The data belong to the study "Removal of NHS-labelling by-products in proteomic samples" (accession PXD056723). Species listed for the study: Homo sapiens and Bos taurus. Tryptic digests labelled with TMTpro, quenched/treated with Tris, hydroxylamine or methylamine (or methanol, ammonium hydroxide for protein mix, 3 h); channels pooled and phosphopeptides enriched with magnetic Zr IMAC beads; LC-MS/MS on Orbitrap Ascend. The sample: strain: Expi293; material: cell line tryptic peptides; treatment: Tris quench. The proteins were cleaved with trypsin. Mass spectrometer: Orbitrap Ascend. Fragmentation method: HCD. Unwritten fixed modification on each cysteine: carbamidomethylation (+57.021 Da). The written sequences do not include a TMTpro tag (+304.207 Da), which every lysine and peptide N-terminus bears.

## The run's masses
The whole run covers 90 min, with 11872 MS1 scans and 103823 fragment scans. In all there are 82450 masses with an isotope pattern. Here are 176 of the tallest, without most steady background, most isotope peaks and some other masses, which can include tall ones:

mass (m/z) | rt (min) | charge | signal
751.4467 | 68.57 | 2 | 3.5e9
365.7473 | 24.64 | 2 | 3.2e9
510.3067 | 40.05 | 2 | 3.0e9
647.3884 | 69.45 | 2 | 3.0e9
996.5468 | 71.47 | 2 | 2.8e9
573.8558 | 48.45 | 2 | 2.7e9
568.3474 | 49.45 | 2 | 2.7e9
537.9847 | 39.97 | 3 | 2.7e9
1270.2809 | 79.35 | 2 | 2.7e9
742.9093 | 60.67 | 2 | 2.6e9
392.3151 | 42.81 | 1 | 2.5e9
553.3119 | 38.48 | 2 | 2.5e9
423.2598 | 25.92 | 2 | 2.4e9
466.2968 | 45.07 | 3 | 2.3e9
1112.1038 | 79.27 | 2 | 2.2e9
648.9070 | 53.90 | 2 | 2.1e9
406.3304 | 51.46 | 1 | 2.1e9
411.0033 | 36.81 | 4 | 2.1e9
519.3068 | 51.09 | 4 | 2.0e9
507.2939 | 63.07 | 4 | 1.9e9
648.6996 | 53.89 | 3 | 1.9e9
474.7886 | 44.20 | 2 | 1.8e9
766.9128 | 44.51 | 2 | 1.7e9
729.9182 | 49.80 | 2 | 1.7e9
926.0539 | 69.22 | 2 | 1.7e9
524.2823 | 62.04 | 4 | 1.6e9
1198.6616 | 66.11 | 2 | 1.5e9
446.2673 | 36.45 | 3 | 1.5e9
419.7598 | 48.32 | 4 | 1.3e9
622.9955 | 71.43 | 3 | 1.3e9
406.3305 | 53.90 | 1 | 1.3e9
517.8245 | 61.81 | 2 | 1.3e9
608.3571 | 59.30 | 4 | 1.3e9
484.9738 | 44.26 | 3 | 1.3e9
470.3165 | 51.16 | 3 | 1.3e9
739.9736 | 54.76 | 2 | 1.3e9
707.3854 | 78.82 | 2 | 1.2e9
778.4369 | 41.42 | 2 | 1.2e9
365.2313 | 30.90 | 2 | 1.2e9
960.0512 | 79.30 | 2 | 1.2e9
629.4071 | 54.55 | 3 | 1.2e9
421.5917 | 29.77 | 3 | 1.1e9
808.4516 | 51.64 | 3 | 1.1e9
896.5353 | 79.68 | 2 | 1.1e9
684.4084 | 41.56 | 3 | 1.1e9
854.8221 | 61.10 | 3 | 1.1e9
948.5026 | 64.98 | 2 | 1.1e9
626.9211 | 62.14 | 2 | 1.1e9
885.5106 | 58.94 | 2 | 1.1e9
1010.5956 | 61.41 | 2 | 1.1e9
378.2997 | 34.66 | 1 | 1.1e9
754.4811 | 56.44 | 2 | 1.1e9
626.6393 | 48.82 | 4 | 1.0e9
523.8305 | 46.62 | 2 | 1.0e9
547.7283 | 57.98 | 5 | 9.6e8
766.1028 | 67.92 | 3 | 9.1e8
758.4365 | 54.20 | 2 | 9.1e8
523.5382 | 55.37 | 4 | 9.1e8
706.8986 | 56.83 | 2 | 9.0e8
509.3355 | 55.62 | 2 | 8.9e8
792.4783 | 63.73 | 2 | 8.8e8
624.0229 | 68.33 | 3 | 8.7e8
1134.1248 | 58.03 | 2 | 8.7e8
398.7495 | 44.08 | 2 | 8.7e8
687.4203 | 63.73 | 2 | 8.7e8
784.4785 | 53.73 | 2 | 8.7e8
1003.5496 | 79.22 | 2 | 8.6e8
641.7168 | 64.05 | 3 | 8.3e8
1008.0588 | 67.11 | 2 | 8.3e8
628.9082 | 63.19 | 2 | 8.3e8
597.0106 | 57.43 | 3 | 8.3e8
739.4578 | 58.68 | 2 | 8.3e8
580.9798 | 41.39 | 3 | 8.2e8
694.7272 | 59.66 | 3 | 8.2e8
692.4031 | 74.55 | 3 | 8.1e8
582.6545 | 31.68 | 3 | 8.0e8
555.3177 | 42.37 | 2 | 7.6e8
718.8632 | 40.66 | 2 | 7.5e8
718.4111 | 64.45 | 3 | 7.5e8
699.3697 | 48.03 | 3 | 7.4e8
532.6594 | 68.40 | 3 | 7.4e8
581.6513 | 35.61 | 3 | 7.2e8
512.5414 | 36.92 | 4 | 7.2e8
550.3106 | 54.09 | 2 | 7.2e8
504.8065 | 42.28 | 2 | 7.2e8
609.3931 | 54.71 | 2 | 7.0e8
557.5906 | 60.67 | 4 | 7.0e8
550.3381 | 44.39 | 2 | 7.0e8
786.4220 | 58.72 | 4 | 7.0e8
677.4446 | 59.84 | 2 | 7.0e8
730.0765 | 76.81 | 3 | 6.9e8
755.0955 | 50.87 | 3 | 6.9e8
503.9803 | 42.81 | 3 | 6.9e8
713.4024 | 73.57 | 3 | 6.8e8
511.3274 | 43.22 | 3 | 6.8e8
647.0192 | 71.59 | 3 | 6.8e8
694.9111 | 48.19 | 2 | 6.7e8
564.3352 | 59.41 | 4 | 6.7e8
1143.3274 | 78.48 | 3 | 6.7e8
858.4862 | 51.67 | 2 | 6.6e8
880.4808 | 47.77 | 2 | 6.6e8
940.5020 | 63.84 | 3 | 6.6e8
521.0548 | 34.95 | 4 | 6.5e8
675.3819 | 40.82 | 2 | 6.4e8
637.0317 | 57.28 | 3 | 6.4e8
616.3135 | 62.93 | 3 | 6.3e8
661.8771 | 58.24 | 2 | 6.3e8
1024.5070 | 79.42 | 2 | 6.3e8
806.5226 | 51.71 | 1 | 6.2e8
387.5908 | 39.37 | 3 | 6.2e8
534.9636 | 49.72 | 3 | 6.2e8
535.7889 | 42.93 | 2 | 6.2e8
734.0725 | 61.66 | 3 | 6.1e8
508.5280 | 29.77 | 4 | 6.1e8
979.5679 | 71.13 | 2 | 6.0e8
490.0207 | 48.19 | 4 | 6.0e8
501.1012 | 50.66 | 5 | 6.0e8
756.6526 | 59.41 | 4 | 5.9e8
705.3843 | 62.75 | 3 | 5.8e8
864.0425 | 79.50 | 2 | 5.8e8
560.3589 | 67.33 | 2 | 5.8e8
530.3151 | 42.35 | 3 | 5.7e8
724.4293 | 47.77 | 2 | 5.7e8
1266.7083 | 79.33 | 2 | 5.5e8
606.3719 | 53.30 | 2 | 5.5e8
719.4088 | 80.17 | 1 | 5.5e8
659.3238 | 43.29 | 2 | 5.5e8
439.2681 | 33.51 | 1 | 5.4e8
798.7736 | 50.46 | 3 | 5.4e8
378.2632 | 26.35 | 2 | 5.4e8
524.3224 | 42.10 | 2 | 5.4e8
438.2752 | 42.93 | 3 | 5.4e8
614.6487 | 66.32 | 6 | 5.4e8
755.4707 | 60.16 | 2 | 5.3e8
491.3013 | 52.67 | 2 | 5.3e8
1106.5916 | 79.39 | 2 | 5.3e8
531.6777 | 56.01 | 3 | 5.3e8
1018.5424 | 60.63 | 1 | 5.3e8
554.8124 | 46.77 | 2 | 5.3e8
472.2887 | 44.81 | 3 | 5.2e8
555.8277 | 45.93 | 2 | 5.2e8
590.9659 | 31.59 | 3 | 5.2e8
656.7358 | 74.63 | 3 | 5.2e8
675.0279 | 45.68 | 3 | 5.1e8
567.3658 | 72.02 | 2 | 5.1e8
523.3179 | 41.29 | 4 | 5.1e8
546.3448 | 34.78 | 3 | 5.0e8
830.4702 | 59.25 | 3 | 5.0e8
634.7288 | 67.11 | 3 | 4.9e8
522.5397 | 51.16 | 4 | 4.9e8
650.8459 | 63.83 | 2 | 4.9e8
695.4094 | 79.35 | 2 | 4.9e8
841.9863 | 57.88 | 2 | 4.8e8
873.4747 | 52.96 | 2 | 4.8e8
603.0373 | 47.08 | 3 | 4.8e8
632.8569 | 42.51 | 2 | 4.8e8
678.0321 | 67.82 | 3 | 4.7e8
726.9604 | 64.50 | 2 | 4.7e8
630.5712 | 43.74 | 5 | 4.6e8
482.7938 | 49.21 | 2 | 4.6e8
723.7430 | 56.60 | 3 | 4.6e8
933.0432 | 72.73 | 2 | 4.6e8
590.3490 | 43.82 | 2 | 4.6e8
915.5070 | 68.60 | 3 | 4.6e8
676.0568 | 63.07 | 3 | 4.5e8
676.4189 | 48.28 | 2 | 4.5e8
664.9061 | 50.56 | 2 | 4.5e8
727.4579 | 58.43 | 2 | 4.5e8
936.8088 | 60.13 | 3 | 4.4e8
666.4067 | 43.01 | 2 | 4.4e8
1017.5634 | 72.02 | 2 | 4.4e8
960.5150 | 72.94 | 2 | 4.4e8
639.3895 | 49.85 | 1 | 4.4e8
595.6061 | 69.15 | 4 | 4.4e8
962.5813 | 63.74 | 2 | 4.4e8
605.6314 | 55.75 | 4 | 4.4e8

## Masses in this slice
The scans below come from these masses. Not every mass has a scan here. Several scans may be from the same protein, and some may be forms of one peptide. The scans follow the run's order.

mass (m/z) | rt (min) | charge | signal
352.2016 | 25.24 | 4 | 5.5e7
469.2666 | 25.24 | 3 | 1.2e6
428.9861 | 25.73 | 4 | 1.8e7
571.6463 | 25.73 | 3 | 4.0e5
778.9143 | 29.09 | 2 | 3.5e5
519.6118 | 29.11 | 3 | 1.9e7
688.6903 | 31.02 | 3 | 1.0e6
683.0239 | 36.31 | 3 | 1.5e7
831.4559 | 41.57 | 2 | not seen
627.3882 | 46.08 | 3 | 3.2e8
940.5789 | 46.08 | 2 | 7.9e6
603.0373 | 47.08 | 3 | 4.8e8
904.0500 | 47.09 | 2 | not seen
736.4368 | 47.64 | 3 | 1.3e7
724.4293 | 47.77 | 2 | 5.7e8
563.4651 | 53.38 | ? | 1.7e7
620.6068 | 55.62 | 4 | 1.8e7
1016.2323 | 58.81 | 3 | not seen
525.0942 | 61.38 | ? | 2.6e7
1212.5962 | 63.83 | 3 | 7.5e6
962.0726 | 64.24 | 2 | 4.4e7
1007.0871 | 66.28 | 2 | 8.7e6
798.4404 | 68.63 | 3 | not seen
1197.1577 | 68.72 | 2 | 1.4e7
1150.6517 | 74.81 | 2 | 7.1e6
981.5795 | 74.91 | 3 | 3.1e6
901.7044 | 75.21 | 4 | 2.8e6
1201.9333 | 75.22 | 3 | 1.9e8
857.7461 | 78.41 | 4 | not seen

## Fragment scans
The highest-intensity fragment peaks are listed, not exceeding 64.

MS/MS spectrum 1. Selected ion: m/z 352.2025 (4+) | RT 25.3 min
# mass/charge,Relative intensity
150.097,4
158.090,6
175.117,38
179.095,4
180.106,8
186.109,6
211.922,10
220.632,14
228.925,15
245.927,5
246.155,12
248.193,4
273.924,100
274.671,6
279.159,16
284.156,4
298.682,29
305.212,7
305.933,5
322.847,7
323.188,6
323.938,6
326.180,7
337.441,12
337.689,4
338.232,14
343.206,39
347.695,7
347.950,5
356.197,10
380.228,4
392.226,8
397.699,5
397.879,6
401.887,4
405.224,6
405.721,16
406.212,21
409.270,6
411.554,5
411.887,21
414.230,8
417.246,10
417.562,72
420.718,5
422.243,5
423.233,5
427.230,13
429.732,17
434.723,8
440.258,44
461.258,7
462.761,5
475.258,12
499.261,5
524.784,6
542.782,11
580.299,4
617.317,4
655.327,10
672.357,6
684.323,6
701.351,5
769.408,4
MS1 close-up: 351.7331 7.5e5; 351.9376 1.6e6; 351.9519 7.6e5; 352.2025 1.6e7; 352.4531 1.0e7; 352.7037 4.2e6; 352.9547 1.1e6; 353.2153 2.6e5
Identified fragments: 158.090 -> y1-NH3 | 175.117 -> y1 | 220.632 -> y4^2 | 246.155 -> y2 | 274.671 -> b2^2 | 298.682 -> y5^2 | 305.212 -> tag ion | 322.847 -> b5^3 | 326.180 -> y3-NH3 | 343.206 -> y3 | 347.695 -> prec-H2O^4 | 347.950 -> prec-NH3^4 | 356.197 -> y6^2 | 405.721 -> b4^2 | 423.233 -> y4-NH3 | 429.732 -> y7^2 | 440.258 -> y4 | 475.258 -> b5-NH3^2 | 499.261 -> y8-NH3^2
Leading candidate: SRFDRPPAR [99%]
Protein: Serine/arginine-rich splicing factor 7 (SRSF7, Q16629)

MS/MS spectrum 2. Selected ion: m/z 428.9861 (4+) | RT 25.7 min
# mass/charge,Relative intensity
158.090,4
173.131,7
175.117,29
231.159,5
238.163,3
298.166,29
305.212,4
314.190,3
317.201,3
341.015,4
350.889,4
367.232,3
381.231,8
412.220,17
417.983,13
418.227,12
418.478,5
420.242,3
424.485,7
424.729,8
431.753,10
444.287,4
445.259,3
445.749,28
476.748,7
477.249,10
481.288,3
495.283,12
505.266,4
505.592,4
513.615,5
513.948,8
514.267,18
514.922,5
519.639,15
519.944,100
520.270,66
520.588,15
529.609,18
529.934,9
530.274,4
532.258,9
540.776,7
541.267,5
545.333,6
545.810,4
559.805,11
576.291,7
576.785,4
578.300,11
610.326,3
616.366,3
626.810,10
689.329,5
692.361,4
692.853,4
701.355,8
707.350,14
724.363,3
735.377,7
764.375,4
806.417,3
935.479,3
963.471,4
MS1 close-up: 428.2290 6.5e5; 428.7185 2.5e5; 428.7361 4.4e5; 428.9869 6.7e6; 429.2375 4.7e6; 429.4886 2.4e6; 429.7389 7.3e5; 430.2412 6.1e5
Identified fragments: 158.090 -> y1-NH3 | 175.117 -> y1 | 231.159 -> b1^2 | 298.166 -> y4^2 | 305.212 -> tag ion | 314.190 -> y2-NH3 | 317.201 -> b3^2 | 381.231 -> b4^2 | 412.220 -> y6^2 | 424.485 -> prec-H2O^4 | 424.729 -> prec-NH3^4 | 445.749 -> b5^2 | 476.748 -> y7^2 | 477.249 -> y3-NH3 | 495.283 -> b6^2 | 513.615 -> b10^3 | 513.948 -> b10^3 13C | 532.258 -> y8-NH3^2 | 540.776 -> y8^2 | 545.333 -> b2-NH3 | 559.805 -> b7^2 | 576.291 -> y9^2 | 578.300 -> y4-NH3 | 610.326 -> b8^2 | 616.366 -> b3-NH3 | 626.810 -> y10^2 | 707.350 -> y5-NH3 | 724.363 -> y5 | 806.417 -> y6-NH3
Leading candidate: RTAQEVETYRR [99%]
Protein: Probable ATP-dependent RNA helicase DDX5 (DDX5, P17844)

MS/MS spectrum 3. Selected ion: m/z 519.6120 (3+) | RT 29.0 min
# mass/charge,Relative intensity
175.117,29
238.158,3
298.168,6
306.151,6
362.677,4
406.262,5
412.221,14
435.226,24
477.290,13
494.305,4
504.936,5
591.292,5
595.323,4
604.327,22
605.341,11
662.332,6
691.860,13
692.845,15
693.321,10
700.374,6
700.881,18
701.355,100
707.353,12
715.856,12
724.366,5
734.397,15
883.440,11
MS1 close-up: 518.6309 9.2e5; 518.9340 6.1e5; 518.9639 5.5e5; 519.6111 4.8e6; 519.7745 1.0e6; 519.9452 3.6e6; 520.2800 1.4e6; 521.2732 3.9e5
Against scan 2, this peptide measures about 156.10 Da lighter. Recurring here: that scan's y1, y4^2, y5 and y6^2.
Identified fragments: 175.117 -> y1 | 298.168 -> y4^2 | 406.262 -> b1 | 412.221 -> y6^2 | 477.290 -> b2 | 595.323 -> y4 | 605.341 -> b3 | 691.860 -> b9^2 | 707.353 -> y5-NH3 | 724.366 -> y5 | 734.397 -> b4
Leading candidate: TAQEVETYRR [99%]
Protein: Probable ATP-dependent RNA helicase DDX5 (DDX5, P17844)

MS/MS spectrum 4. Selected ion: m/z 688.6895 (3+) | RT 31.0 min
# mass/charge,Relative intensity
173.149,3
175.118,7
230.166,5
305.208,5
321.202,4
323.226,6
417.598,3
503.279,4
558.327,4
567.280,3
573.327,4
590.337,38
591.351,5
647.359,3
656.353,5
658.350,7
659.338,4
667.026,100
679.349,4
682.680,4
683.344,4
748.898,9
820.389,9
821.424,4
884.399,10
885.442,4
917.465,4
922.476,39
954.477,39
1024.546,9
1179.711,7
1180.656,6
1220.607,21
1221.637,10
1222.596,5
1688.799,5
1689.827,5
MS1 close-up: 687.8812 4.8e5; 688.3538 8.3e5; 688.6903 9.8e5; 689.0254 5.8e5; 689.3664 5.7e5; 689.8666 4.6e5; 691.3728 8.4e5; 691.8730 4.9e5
Identified fragments: 175.118 -> y1 | 503.279 -> b2-CH4SO | 567.280 -> b2 | 590.337 -> y7^2 | 667.026 -> prec-CH4SO^3 | 682.680 -> prec-NH3^3 | 748.898 -> y10^2 | 884.399 -> b5
Leading candidate: M[Oxidation]DSTEPPYSQKR picked at isotope +1 [30%]
Protein: Elongation factor 1-alpha 1 (EEF1A1, P68104) (or a close relative), if the peptide is right

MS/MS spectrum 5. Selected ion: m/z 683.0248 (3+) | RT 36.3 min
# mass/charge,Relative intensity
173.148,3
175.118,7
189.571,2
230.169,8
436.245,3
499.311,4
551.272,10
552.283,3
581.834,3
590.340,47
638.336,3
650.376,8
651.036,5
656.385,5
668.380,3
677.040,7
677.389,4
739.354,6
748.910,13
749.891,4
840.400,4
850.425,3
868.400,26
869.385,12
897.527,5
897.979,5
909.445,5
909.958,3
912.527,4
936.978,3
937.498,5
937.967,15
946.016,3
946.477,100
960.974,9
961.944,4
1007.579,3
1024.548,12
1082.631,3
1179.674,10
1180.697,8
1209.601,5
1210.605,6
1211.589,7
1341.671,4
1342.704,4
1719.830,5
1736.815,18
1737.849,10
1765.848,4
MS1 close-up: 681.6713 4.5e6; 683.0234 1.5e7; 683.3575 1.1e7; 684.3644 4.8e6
Identified fragments: 175.118 -> y1 | 436.245 -> b1 | 551.272 -> b2 | 581.834 -> y7-NH3^2 | 590.340 -> y7^2 | 677.040 -> prec-H2O^3 | 739.354 -> b4 | 748.910 -> y10^2 | 840.400 -> a5 | 868.400 -> b5 | 936.978 -> b11^2 | 1082.631 -> y6 | 1179.674 -> y7
Leading candidate: MDSTEPPYSQKR [90%]
Protein: Elongation factor 1-alpha 1 (EEF1A1, P68104) (or a close relative)

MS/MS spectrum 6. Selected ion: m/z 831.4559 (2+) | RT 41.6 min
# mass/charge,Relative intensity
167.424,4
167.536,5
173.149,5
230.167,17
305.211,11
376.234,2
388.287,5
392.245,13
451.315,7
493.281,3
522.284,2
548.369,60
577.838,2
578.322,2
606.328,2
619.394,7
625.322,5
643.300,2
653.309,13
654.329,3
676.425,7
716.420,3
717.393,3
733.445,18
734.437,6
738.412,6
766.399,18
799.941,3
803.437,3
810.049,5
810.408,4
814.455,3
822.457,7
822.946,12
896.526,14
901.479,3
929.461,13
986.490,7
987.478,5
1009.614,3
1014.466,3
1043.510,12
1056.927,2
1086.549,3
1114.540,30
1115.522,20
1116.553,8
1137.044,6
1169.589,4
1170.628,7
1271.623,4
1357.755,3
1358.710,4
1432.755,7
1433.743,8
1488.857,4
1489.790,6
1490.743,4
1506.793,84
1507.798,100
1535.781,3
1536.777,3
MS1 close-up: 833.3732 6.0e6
Identified fragments: 305.211 -> tag ion | 392.245 -> b1 | 451.315 -> y1 | 493.281 -> b2 | 548.369 -> y2 | 619.394 -> y3 | 625.322 -> a3 | 653.309 -> b3 | 676.425 -> y4 | 716.420 -> y5-NH3 | 733.445 -> y5 | 738.412 -> a4 | 766.399 -> b4 | 822.457 -> prec-H2O^2 | 822.946 -> prec-NH3^2 | 896.526 -> y6 | 929.461 -> b5 | 986.490 -> b6 | 1009.614 -> y7 | 1043.510 -> b7 | 1086.549 -> a8 | 1114.540 -> b8
Leading candidate: STCIYGGAPK [99%]
Protein: Probable ATP-dependent RNA helicase DDX5 (DDX5, P17844) (or a close relative)

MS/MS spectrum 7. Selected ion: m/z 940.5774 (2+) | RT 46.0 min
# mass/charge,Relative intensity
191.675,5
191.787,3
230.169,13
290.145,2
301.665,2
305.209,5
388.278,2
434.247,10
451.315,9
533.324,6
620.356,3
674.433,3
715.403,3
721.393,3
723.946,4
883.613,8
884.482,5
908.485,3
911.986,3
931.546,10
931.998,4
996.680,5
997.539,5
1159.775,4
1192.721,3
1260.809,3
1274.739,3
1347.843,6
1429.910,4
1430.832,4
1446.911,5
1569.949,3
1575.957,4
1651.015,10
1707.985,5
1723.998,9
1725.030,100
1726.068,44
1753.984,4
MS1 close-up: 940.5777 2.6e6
Identified fragments: 451.315 -> y1 | 533.324 -> b2 | 620.356 -> b3 | 674.433 -> y6^2 | 721.393 -> b4 | 883.613 -> y2 | 884.482 -> b5 | 997.539 -> b6 | 1159.775 -> y4 | 1260.809 -> y5 | 1347.843 -> y6 | 1429.910 -> y7-NH3 | 1446.911 -> y7
Leading candidate: EVSTYIKK [99%]
Protein: Elongation factor 1-alpha 1 (EEF1A1, P68104) (or a close relative)

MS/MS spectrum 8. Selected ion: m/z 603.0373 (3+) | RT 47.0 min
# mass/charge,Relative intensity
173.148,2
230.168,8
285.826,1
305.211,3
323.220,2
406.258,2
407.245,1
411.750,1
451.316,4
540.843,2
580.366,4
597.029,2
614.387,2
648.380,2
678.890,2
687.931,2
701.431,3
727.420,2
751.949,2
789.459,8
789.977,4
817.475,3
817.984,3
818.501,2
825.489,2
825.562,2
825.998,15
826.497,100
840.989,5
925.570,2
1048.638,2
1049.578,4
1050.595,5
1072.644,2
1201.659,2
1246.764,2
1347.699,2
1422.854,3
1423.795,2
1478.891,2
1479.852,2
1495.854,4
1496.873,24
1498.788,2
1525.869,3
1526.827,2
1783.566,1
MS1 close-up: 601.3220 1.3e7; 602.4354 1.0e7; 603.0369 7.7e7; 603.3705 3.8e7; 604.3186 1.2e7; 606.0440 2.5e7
Identified fragments: 305.211 -> tag ion | 406.258 -> b1 | 451.316 -> y1 | 540.843 -> b4^2 | 580.366 -> y2 | 597.029 -> prec-H2O^3 | 614.387 -> b5^2 | 648.380 -> b3 | 678.890 -> b6^2 | 701.431 -> y6^2 | 727.420 -> y3
Leading candidate: TIEKFEK [90%]
Protein: Elongation factor 1-alpha 1 (EEF1A1, P68104) (or a close relative)

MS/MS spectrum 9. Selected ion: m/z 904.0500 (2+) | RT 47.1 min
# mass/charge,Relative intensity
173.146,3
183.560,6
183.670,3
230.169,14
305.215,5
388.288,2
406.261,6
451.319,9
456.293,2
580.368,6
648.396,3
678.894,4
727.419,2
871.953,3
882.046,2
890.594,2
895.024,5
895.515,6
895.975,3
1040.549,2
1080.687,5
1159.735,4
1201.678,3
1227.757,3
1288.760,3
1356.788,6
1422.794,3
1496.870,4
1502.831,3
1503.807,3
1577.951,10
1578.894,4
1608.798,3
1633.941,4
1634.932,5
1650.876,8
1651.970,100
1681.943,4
Same neutral mass as scan 8, in a different charge state and at about the same time. The peaks in common include scan 8's b1, b3, b6^2, y1, y2 and y3.
Identified fragments: 305.215 -> tag ion | 406.261 -> b1 | 451.319 -> y1 | 580.368 -> y2 | 648.396 -> b3 | 678.894 -> b6^2 | 727.419 -> y3 | 1080.687 -> b4 | 1159.735 -> y4 | 1227.757 -> b5 | 1288.760 -> y5 | 1356.788 -> b6
Leading candidate: TIEKFEK [99%]
Protein: Elongation factor 1-alpha 1 (EEF1A1, P68104) (or a close relative)

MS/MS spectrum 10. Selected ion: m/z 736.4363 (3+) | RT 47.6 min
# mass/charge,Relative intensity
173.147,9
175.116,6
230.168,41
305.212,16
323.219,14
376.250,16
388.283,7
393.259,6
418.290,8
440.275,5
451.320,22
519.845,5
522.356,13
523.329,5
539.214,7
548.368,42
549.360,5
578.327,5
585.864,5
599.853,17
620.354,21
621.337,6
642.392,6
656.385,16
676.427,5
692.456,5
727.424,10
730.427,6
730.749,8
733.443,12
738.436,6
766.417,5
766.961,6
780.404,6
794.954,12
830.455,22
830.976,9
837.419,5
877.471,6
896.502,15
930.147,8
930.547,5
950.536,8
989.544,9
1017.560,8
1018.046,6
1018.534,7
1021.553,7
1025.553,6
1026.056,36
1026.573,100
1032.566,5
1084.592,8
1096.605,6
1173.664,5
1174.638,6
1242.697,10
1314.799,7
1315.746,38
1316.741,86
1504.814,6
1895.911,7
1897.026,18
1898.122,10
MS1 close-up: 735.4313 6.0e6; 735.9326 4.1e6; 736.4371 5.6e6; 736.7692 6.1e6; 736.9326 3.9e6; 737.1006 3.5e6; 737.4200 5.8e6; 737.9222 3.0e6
Relative to scan 6, this peptide measures about 545.39 Da heavier. Recurring here: scan 6's y1, y2, y4 and y5.
Identified fragments: 305.212 -> tag ion | 418.290 -> b1 | 451.320 -> y1 | 519.845 -> b4^2 | 548.368 -> y2 | 599.853 -> b5^2 | 656.385 -> b6^2 | 676.427 -> y4 | 730.427 -> prec-H2O^3 | 730.749 -> prec-NH3^3 | 733.443 -> y5 | 794.954 -> b9^2 | 830.455 -> b10^2 | 896.502 -> y6
Leading candidate: LKSTCIYGGAPK [99%]
Protein: Probable ATP-dependent RNA helicase DDX5 (DDX5, P17844) (or a close relative)

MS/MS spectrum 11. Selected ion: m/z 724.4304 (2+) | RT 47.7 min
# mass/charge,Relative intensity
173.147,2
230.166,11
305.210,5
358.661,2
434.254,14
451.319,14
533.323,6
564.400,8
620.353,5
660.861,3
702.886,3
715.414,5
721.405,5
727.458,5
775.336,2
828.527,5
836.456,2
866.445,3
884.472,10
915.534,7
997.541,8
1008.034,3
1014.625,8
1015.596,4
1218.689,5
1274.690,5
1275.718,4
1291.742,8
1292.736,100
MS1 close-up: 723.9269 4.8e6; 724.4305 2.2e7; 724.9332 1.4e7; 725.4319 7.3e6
Relative to scan 7, the neutral mass is about 432.29 Da lighter. The peaks in common include scan 7's b2, b3, b4, b5, b6 and y1. Moved by the same mass: that scan's y5 to 828.527 (y4 here), y6 to 915.534 (y5 here), y7 to 1014.625 (y6 here).
Identified fragments: 305.210 -> tag ion | 434.254 -> b1 | 451.319 -> y1 | 533.323 -> b2 | 564.400 -> y2 | 620.353 -> b3 | 715.414 -> prec-H2O^2 | 721.405 -> b4 | 727.458 -> y3 | 828.527 -> y4 | 866.445 -> b5-H2O | 884.472 -> b5 | 915.534 -> y5 | 997.541 -> b6 | 1014.625 -> y6
Leading candidate: EVSTYIK [99%]
Protein: Elongation factor 1-alpha 1 (EEF1A1, P68104) (or a close relative)

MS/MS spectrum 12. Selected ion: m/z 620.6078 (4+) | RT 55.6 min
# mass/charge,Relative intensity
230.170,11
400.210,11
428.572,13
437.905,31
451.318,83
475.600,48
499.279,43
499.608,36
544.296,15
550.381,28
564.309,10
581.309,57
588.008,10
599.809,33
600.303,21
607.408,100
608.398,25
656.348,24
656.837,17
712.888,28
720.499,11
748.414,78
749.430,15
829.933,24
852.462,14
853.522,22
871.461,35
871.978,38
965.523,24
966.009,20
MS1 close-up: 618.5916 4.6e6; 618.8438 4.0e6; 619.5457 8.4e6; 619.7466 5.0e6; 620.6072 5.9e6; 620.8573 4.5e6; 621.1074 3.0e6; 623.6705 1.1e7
Identified fragments: 400.210 -> b8^3 | 437.905 -> b9^3 | 451.318 -> y1 | 475.600 -> b10^3 | 499.279 -> b11^3 | 550.381 -> y2 | 599.809 -> b8^2 | 607.408 -> y3 | 656.348 -> b9^2 | 712.888 -> b10^2 | 720.499 -> y4 | 748.414 -> b11^2 | 871.461 -> b13-H2O^2 | 965.523 -> b15^2
Leading candidate: NGQTREHALLAYTLGVK [99%]
Protein: Elongation factor 1-alpha 1 (EEF1A1, P68104) (or a close relative)

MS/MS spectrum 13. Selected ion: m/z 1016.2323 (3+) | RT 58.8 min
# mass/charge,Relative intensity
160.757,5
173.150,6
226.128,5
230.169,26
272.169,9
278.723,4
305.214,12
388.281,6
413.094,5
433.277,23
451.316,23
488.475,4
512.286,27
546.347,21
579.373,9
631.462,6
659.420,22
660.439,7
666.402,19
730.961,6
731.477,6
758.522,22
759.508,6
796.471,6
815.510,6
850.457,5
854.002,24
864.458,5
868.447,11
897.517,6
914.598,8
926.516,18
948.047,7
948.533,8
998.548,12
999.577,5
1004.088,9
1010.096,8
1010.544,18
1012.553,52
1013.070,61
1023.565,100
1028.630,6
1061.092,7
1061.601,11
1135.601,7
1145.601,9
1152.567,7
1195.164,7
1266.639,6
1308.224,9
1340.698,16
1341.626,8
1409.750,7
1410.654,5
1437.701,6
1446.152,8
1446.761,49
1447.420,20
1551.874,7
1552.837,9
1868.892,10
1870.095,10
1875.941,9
Identified fragments: 305.214 -> tag ion | 433.277 -> b1 | 451.316 -> y1 | 512.286 -> y6^2 | 546.347 -> b2 | 579.373 -> y2 | 666.402 -> y3 | 730.961 -> b8^2 | 758.522 -> b4 | 815.510 -> b5 | 854.002 -> b10^2 | 897.517 -> b11^2 | 914.598 -> b6 | 926.516 -> y5 | 948.047 -> b12^2 | 1010.544 -> prec-NH3^3 | 1012.553 -> b13^2 | 1023.565 -> y6 | 1028.630 -> b7 | 1061.092 -> b14^2 | 1061.601 -> b14^2 13C | 1135.601 -> y7-NH3 | 1340.698 -> y9 | 1437.701 -> y10-H2O
Leading candidate: QLIVGVNKMDSTEPPYSQK [99%]
Protein: Elongation factor 1-alpha 1 (EEF1A1, P68104) (or a close relative)

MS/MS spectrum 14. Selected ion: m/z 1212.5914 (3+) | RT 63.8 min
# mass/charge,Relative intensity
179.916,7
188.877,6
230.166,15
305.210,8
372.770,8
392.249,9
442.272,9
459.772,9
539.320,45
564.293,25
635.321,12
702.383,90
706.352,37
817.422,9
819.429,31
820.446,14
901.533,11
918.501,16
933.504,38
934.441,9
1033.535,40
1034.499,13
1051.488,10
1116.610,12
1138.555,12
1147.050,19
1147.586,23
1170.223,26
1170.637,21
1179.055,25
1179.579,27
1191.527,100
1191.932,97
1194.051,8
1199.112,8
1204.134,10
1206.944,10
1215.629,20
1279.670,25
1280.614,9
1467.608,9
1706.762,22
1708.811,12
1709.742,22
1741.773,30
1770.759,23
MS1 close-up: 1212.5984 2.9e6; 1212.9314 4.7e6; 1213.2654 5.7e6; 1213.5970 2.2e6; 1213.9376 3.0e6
Identified fragments: 305.210 -> tag ion | 392.249 -> b1 | 442.272 -> y4 | 539.320 -> y5 | 564.293 -> b3 | 635.321 -> b4 | 702.383 -> y6 | 706.352 -> b5 | 817.422 -> y7 | 819.429 -> b6 | 918.501 -> b7 | 933.504 -> b13^2 | 1033.535 -> b8 | 1034.499 -> y9-NH3 | 1051.488 -> y9 | 1138.555 -> y10 | 1179.055 -> y18^2 | 1206.944 -> prec-NH3^3 | 1279.670 -> b10 | 1706.762 -> y15-CH4SO | 1770.759 -> y15
Leading candidate: SGDAAIVDM[Oxidation]VPGKPM[Oxidation]CVESFSDYPPLGR [90%]
Protein: Elongation factor 1-alpha 1 (EEF1A1, P68104) (or a close relative)

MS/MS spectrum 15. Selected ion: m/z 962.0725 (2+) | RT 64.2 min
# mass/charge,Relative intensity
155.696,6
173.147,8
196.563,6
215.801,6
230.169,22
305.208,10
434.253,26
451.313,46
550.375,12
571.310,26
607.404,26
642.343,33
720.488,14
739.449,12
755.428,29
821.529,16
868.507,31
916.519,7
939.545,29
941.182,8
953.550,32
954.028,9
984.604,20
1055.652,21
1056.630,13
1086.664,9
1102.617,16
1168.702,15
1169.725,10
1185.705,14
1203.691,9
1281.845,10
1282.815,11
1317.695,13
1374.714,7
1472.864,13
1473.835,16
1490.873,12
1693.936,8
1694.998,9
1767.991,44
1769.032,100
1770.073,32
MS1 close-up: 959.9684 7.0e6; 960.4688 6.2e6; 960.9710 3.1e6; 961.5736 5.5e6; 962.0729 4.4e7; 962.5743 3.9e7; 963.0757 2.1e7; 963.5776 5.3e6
Relative to scan 12, this peptide measures about 556.27 Da lighter. Shared peaks include that scan's y1, y2, y3 and y4.
Identified fragments: 434.253 -> b1 | 451.313 -> y1 | 550.375 -> y2 | 571.310 -> b2 | 607.404 -> y3 | 642.343 -> b3 | 720.488 -> y4 | 755.428 -> b4 | 821.529 -> y5 | 868.507 -> b5 | 939.545 -> b6 | 953.550 -> prec-NH3^2 | 984.604 -> y6 | 1055.652 -> y7 | 1102.617 -> b7 | 1168.702 -> y8 | 1203.691 -> b8 | 1472.864 -> b11
Leading candidate: EHALLAYTLGVK [99%]
Protein: Elongation factor 1-alpha 1 (EEF1A1, P68104) (or a close relative)

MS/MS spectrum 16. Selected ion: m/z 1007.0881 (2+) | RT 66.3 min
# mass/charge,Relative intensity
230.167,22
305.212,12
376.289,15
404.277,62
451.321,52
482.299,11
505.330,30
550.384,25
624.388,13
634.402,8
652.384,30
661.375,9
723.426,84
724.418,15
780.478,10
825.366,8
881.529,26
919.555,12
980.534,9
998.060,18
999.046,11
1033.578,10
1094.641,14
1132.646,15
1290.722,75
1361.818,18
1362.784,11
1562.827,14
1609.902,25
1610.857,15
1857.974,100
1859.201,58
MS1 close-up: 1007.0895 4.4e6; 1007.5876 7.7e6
Identified fragments: 305.212 -> tag ion | 376.289 -> a1 | 404.277 -> b1 | 451.321 -> y1 | 505.330 -> b2 | 550.384 -> y2 | 723.426 -> b4 | 780.478 -> y4 | 881.529 -> y5 | 919.555 -> b6 | 1094.641 -> y7 | 1132.646 -> b8 | 1361.818 -> y10 | 1609.902 -> y12
Leading candidate: VTFAPVNVTTEVK [99%]
Protein: Elongation factor 1-alpha 1 (EEF1A1, P68104) (or a close relative)

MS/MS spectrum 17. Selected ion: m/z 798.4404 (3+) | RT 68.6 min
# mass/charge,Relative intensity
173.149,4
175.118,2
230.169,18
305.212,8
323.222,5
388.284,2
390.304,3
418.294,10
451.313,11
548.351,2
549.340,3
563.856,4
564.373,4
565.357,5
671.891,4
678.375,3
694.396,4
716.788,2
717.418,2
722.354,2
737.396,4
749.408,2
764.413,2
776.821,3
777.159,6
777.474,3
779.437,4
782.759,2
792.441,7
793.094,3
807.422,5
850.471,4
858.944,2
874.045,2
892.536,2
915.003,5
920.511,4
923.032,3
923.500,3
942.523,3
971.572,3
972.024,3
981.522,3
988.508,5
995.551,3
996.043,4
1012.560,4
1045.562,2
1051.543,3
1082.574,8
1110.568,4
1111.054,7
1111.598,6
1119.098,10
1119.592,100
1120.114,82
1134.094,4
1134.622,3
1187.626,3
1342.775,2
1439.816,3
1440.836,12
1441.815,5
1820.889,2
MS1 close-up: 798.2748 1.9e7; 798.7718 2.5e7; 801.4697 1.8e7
Identified fragments: 305.212 -> tag ion | 390.304 -> a1 | 418.294 -> b1 | 451.313 -> y1 | 549.340 -> b2 | 563.856 -> y4^2 | 565.357 -> y2 | 671.891 -> y6^2 | 678.375 -> b3 | 694.396 -> y3 | 792.441 -> prec-H2O^3 | 807.422 -> b4 | 850.471 -> b9^2 | 915.003 -> b10^2 | 920.511 -> b5 | 972.024 -> b11^2 | 988.508 -> y11^2 | 1051.543 -> b6 | 1342.775 -> y6
Leading candidate: LMEEIMSEKENK [99%]
Protein: Probable ATP-dependent RNA helicase DDX5 (DDX5, P17844)

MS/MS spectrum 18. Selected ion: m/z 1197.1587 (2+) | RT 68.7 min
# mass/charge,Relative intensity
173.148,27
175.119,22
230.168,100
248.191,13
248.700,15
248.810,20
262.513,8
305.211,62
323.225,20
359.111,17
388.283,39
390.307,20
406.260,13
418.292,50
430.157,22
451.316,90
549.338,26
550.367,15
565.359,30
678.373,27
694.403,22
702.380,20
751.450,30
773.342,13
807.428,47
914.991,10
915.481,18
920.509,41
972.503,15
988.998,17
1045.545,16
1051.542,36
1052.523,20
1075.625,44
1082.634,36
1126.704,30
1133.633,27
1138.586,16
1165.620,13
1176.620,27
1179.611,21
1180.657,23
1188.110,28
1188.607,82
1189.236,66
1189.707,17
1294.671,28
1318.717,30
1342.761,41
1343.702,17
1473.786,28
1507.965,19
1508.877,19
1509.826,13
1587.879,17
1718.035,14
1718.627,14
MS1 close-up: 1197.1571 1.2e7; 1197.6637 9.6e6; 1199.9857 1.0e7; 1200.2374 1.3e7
The same neutral mass as scan 17, at another charge and at about the same time. Recurring here: scan 17's b4, b5, b6, b10^2, y1, y2, y3 and y6.
Identified fragments: 305.211 -> tag ion | 390.307 -> a1 | 418.292 -> b1 | 451.316 -> y1 | 549.338 -> b2 | 565.359 -> y2 | 678.373 -> b3 | 694.403 -> y3 | 807.428 -> b4 | 914.991 -> b10^2 | 920.509 -> b5 | 1051.542 -> b6 | 1126.704 -> y4 | 1138.586 -> b7 | 1342.761 -> y6
Leading candidate: LMEEIMSEKENK [99%]
Protein: Probable ATP-dependent RNA helicase DDX5 (DDX5, P17844)

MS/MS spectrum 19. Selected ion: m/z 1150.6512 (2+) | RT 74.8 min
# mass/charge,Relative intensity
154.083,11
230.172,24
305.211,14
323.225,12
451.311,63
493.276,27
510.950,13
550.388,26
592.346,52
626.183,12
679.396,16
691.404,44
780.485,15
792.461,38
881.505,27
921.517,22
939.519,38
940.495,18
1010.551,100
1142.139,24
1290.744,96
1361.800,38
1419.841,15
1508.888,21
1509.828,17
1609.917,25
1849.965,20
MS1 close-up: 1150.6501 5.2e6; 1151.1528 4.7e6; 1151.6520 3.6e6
Against scan 16, the neutral mass is about 287.13 Da heavier. Recurring here: scan 16's y1, y2, y4, y10 and y12. Shifted by that mass: that scan's b1 to 691.404 (b4 here), b2 to 792.461 (b5 here), b4 to 1010.551 (b7 here).
Identified fragments: 451.311 -> y1 | 493.276 -> b2 | 550.388 -> y2 | 592.346 -> b3 | 691.404 -> b4 | 780.485 -> y4 | 792.461 -> b5 | 921.517 -> b6-H2O | 939.519 -> b6 | 1010.551 -> b7 | 1142.139 -> prec-NH3^2 | 1290.744 -> y9 | 1361.800 -> y10 | 1508.888 -> y11 | 1609.917 -> y12
Leading candidate: GMVVTFAPVNVTTEVK [99%]
Protein: Elongation factor 1-alpha 1 (EEF1A1, P68104) (or a close relative)

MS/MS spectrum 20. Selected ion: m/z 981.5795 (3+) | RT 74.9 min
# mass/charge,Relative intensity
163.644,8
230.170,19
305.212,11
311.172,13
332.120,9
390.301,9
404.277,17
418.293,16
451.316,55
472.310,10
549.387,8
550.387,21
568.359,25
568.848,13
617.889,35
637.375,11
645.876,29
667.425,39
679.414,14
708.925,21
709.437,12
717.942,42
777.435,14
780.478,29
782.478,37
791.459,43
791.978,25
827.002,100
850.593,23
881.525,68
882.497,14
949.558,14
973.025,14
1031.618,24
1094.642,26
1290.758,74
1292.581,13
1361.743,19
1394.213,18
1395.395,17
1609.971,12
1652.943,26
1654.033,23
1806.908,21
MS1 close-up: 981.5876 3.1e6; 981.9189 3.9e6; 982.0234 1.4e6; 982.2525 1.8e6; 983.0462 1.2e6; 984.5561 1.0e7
Against scan 19, this peptide measures about 642.43 Da heavier. Shared peaks include scan 19's y1, y2, y4 and y9.
Identified fragments: 305.212 -> tag ion | 311.172 -> int PVN | 390.301 -> a1 | 418.293 -> b1 | 451.316 -> y1 | 550.387 -> y2 | 568.359 -> b5^2 | 617.889 -> b6^2 | 637.375 -> y9-NH3^2 | 645.876 -> y9^2 | 667.425 -> b7^2 | 679.414 -> y3 | 709.437 -> b8-NH3^2 | 717.942 -> b8^2 | 780.478 -> y4 | 782.478 -> b9-H2O^2 | 827.002 -> b10^2 | 850.593 -> b2 | 881.525 -> y5 | 1031.618 -> b14^2 | 1094.642 -> y7 | 1290.758 -> y9
Leading candidate: LKPGMVVTFAPVNVTTEVK [99%]
Protein: Elongation factor 1-alpha 1 (EEF1A1, P68104) (or a close relative)

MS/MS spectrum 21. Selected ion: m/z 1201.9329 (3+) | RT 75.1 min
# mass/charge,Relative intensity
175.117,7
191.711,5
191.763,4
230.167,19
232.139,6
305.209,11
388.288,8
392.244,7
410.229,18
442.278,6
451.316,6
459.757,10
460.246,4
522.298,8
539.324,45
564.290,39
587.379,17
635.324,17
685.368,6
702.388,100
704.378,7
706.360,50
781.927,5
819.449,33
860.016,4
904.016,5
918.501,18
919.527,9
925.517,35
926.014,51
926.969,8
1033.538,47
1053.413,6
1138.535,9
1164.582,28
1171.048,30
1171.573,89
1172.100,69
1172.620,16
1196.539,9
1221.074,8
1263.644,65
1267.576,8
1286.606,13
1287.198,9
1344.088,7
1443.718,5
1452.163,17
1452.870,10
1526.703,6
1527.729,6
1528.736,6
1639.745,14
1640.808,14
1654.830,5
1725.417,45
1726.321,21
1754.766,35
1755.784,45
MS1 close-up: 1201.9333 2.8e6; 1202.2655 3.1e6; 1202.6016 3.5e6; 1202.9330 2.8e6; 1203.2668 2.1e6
Relative to scan 14, the neutral mass is about 31.98 Da lighter. Recurring here: scan 14's b4, b5, b7, b8, y4, y5, y6 and y10.
Identified fragments: 175.117 -> y1 | 232.139 -> y2 | 305.209 -> tag ion | 392.244 -> b1 | 442.278 -> y4 | 522.298 -> y5-NH3 | 539.324 -> y5 | 564.290 -> b3 | 587.379 -> int PGK | 635.324 -> b4 | 685.368 -> y6-NH3 | 702.388 -> y6 | 706.360 -> b5 | 819.449 -> b6 | 918.501 -> b7 | 925.517 -> b13^2 | 926.014 -> b13^2 13C | 1033.538 -> b8 | 1138.535 -> y10 | 1164.582 -> b9 | 1263.644 -> b10 | 1267.576 -> y11 | 1526.703 -> y13 | 1754.766 -> y15 | 1755.784 -> y15 13C
Leading candidate: SGDAAIVDMVPGKPMCVESFSDYPPLGR [99%]
Protein: Elongation factor 1-alpha 1 (EEF1A1, P68104) (or a close relative)

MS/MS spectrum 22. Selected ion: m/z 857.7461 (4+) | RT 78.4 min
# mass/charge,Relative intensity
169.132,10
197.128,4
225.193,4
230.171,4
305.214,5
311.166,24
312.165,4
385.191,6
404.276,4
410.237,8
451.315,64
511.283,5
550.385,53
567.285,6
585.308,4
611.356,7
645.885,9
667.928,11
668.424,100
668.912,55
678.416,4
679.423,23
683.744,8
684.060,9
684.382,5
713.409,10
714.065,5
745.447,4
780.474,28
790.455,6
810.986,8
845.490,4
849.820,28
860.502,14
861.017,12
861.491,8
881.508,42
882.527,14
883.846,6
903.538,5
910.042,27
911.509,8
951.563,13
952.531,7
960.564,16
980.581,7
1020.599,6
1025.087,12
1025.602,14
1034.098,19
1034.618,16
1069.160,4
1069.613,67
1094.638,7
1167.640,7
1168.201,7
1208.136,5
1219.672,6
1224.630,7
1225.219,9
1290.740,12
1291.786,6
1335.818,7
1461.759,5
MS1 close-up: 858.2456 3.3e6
Compared with scan 20, the neutral mass is about 485.24 Da heavier. Recurring here: that scan's y1, y2, y3, y4, y5, y7, y9 and y9^2. Shifted by that mass, divided by the ion's charge: scan 20's b1 to 903.538 (b6 here), b2 to 1335.818 (b7 here), b5^2 to 810.986 (b10^2 here), b6^2 to 860.502 (b11^2 here), b7^2 to 910.042 (b12^2 here).
Identified fragments: 169.132 -> int PV-CO | 197.128 -> int PV | 305.214 -> tag ion | 311.166 -> int PVN | 404.276 -> b1 | 410.237 -> int PVNV | 451.315 -> y1 | 511.283 -> int PVNVT | 550.385 -> y2 | 645.885 -> y9^2 | 668.424 -> b7^2 | 679.423 -> y3 | 745.447 -> b9^2 | 780.474 -> y4 | 790.455 -> b5 | 810.986 -> b10^2 | 860.502 -> b11^2 | 881.508 -> y5 | 903.538 -> b6 | 910.042 -> b12^2 | 951.563 -> b13-H2O^2 | 960.564 -> b13^2 | 980.581 -> y6 | 1025.087 -> b14-H2O^2 | 1025.602 -> b14-NH3^2 | 1034.098 -> b14^2 | 1069.613 -> b15^2 | 1094.638 -> y7 | 1290.740 -> y9 | 1335.818 -> b7
Leading candidate: VETGVLKPGMVVTFAPVNVTTEVK [99%]
Protein: Elongation factor 1-alpha 1 (EEF1A1, P68104) (or a close relative)

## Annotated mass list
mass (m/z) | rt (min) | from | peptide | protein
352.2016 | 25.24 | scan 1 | SRFDRPPAR | SRSF7
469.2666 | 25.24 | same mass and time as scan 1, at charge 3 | SRFDRPPAR | SRSF7
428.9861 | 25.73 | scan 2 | RTAQEVETYRR | DDX5
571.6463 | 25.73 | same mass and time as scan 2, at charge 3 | RTAQEVETYRR | DDX5
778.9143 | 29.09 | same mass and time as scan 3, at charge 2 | TAQEVETYRR | DDX5
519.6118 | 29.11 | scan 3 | TAQEVETYRR | DDX5
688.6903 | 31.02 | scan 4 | M[Oxidation]DSTEPPYSQKR picked at isotope +1 (only a guess) | EEF1A1 (or a close relative), if the peptide is right
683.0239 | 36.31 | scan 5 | MDSTEPPYSQKR | EEF1A1 (or a close relative)
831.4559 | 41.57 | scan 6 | STCIYGGAPK | DDX5 (or a close relative)
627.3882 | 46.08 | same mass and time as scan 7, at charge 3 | EVSTYIKK | EEF1A1 (or a close relative)
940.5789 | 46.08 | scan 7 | EVSTYIKK | EEF1A1 (or a close relative)
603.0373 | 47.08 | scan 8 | TIEKFEK | EEF1A1 (or a close relative)
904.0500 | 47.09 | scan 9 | TIEKFEK | EEF1A1 (or a close relative)
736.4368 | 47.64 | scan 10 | LKSTCIYGGAPK | DDX5 (or a close relative)
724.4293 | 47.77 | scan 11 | EVSTYIK | EEF1A1 (or a close relative)
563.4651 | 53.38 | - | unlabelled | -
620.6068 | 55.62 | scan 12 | NGQTREHALLAYTLGVK | EEF1A1 (or a close relative)
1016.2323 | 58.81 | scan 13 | QLIVGVNKMDSTEPPYSQK | EEF1A1 (or a close relative)
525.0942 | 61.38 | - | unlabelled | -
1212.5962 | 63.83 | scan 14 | SGDAAIVDM[Oxidation]VPGKPM[Oxidation]CVESFSDYPPLGR | EEF1A1 (or a close relative)
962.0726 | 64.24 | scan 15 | EHALLAYTLGVK | EEF1A1 (or a close relative)
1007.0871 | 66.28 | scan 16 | VTFAPVNVTTEVK | EEF1A1 (or a close relative)
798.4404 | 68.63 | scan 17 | LMEEIMSEKENK | DDX5
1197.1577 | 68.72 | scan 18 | LMEEIMSEKENK | DDX5
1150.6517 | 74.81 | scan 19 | GMVVTFAPVNVTTEVK | EEF1A1 (or a close relative)
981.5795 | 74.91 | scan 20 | LKPGMVVTFAPVNVTTEVK | EEF1A1 (or a close relative)
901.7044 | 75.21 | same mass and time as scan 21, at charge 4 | SGDAAIVDMVPGKPMCVESFSDYPPLGR | EEF1A1 (or a close relative)
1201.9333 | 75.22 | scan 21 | SGDAAIVDMVPGKPMCVESFSDYPPLGR | EEF1A1 (or a close relative)
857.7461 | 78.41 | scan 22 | VETGVLKPGMVVTFAPVNVTTEVK | EEF1A1 (or a close relative)

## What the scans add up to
- Scans 2, 3, 6, 10, 17 and 18: 5 peptides of Probable ATP-dependent RNA helicase DDX5 (DDX5, P17844). These scans cover residues 68-78, 196-207 and 332-343 of its 614 residues. 2 of the peptides could also come from a close relative.
- Scans 5, 7, 8, 9, 11, 12, 13, 14, 15, 16, 19, 20, 21 and 22: 12 peptides of Elongation factor 1-alpha 1 (EEF1A1, P68104). These scans cover residues 38-44, 130-166, 173-180, 267-290 and 396-423 of its 462 residues. Each could also come from a close relative. Scan 4 may belong here too.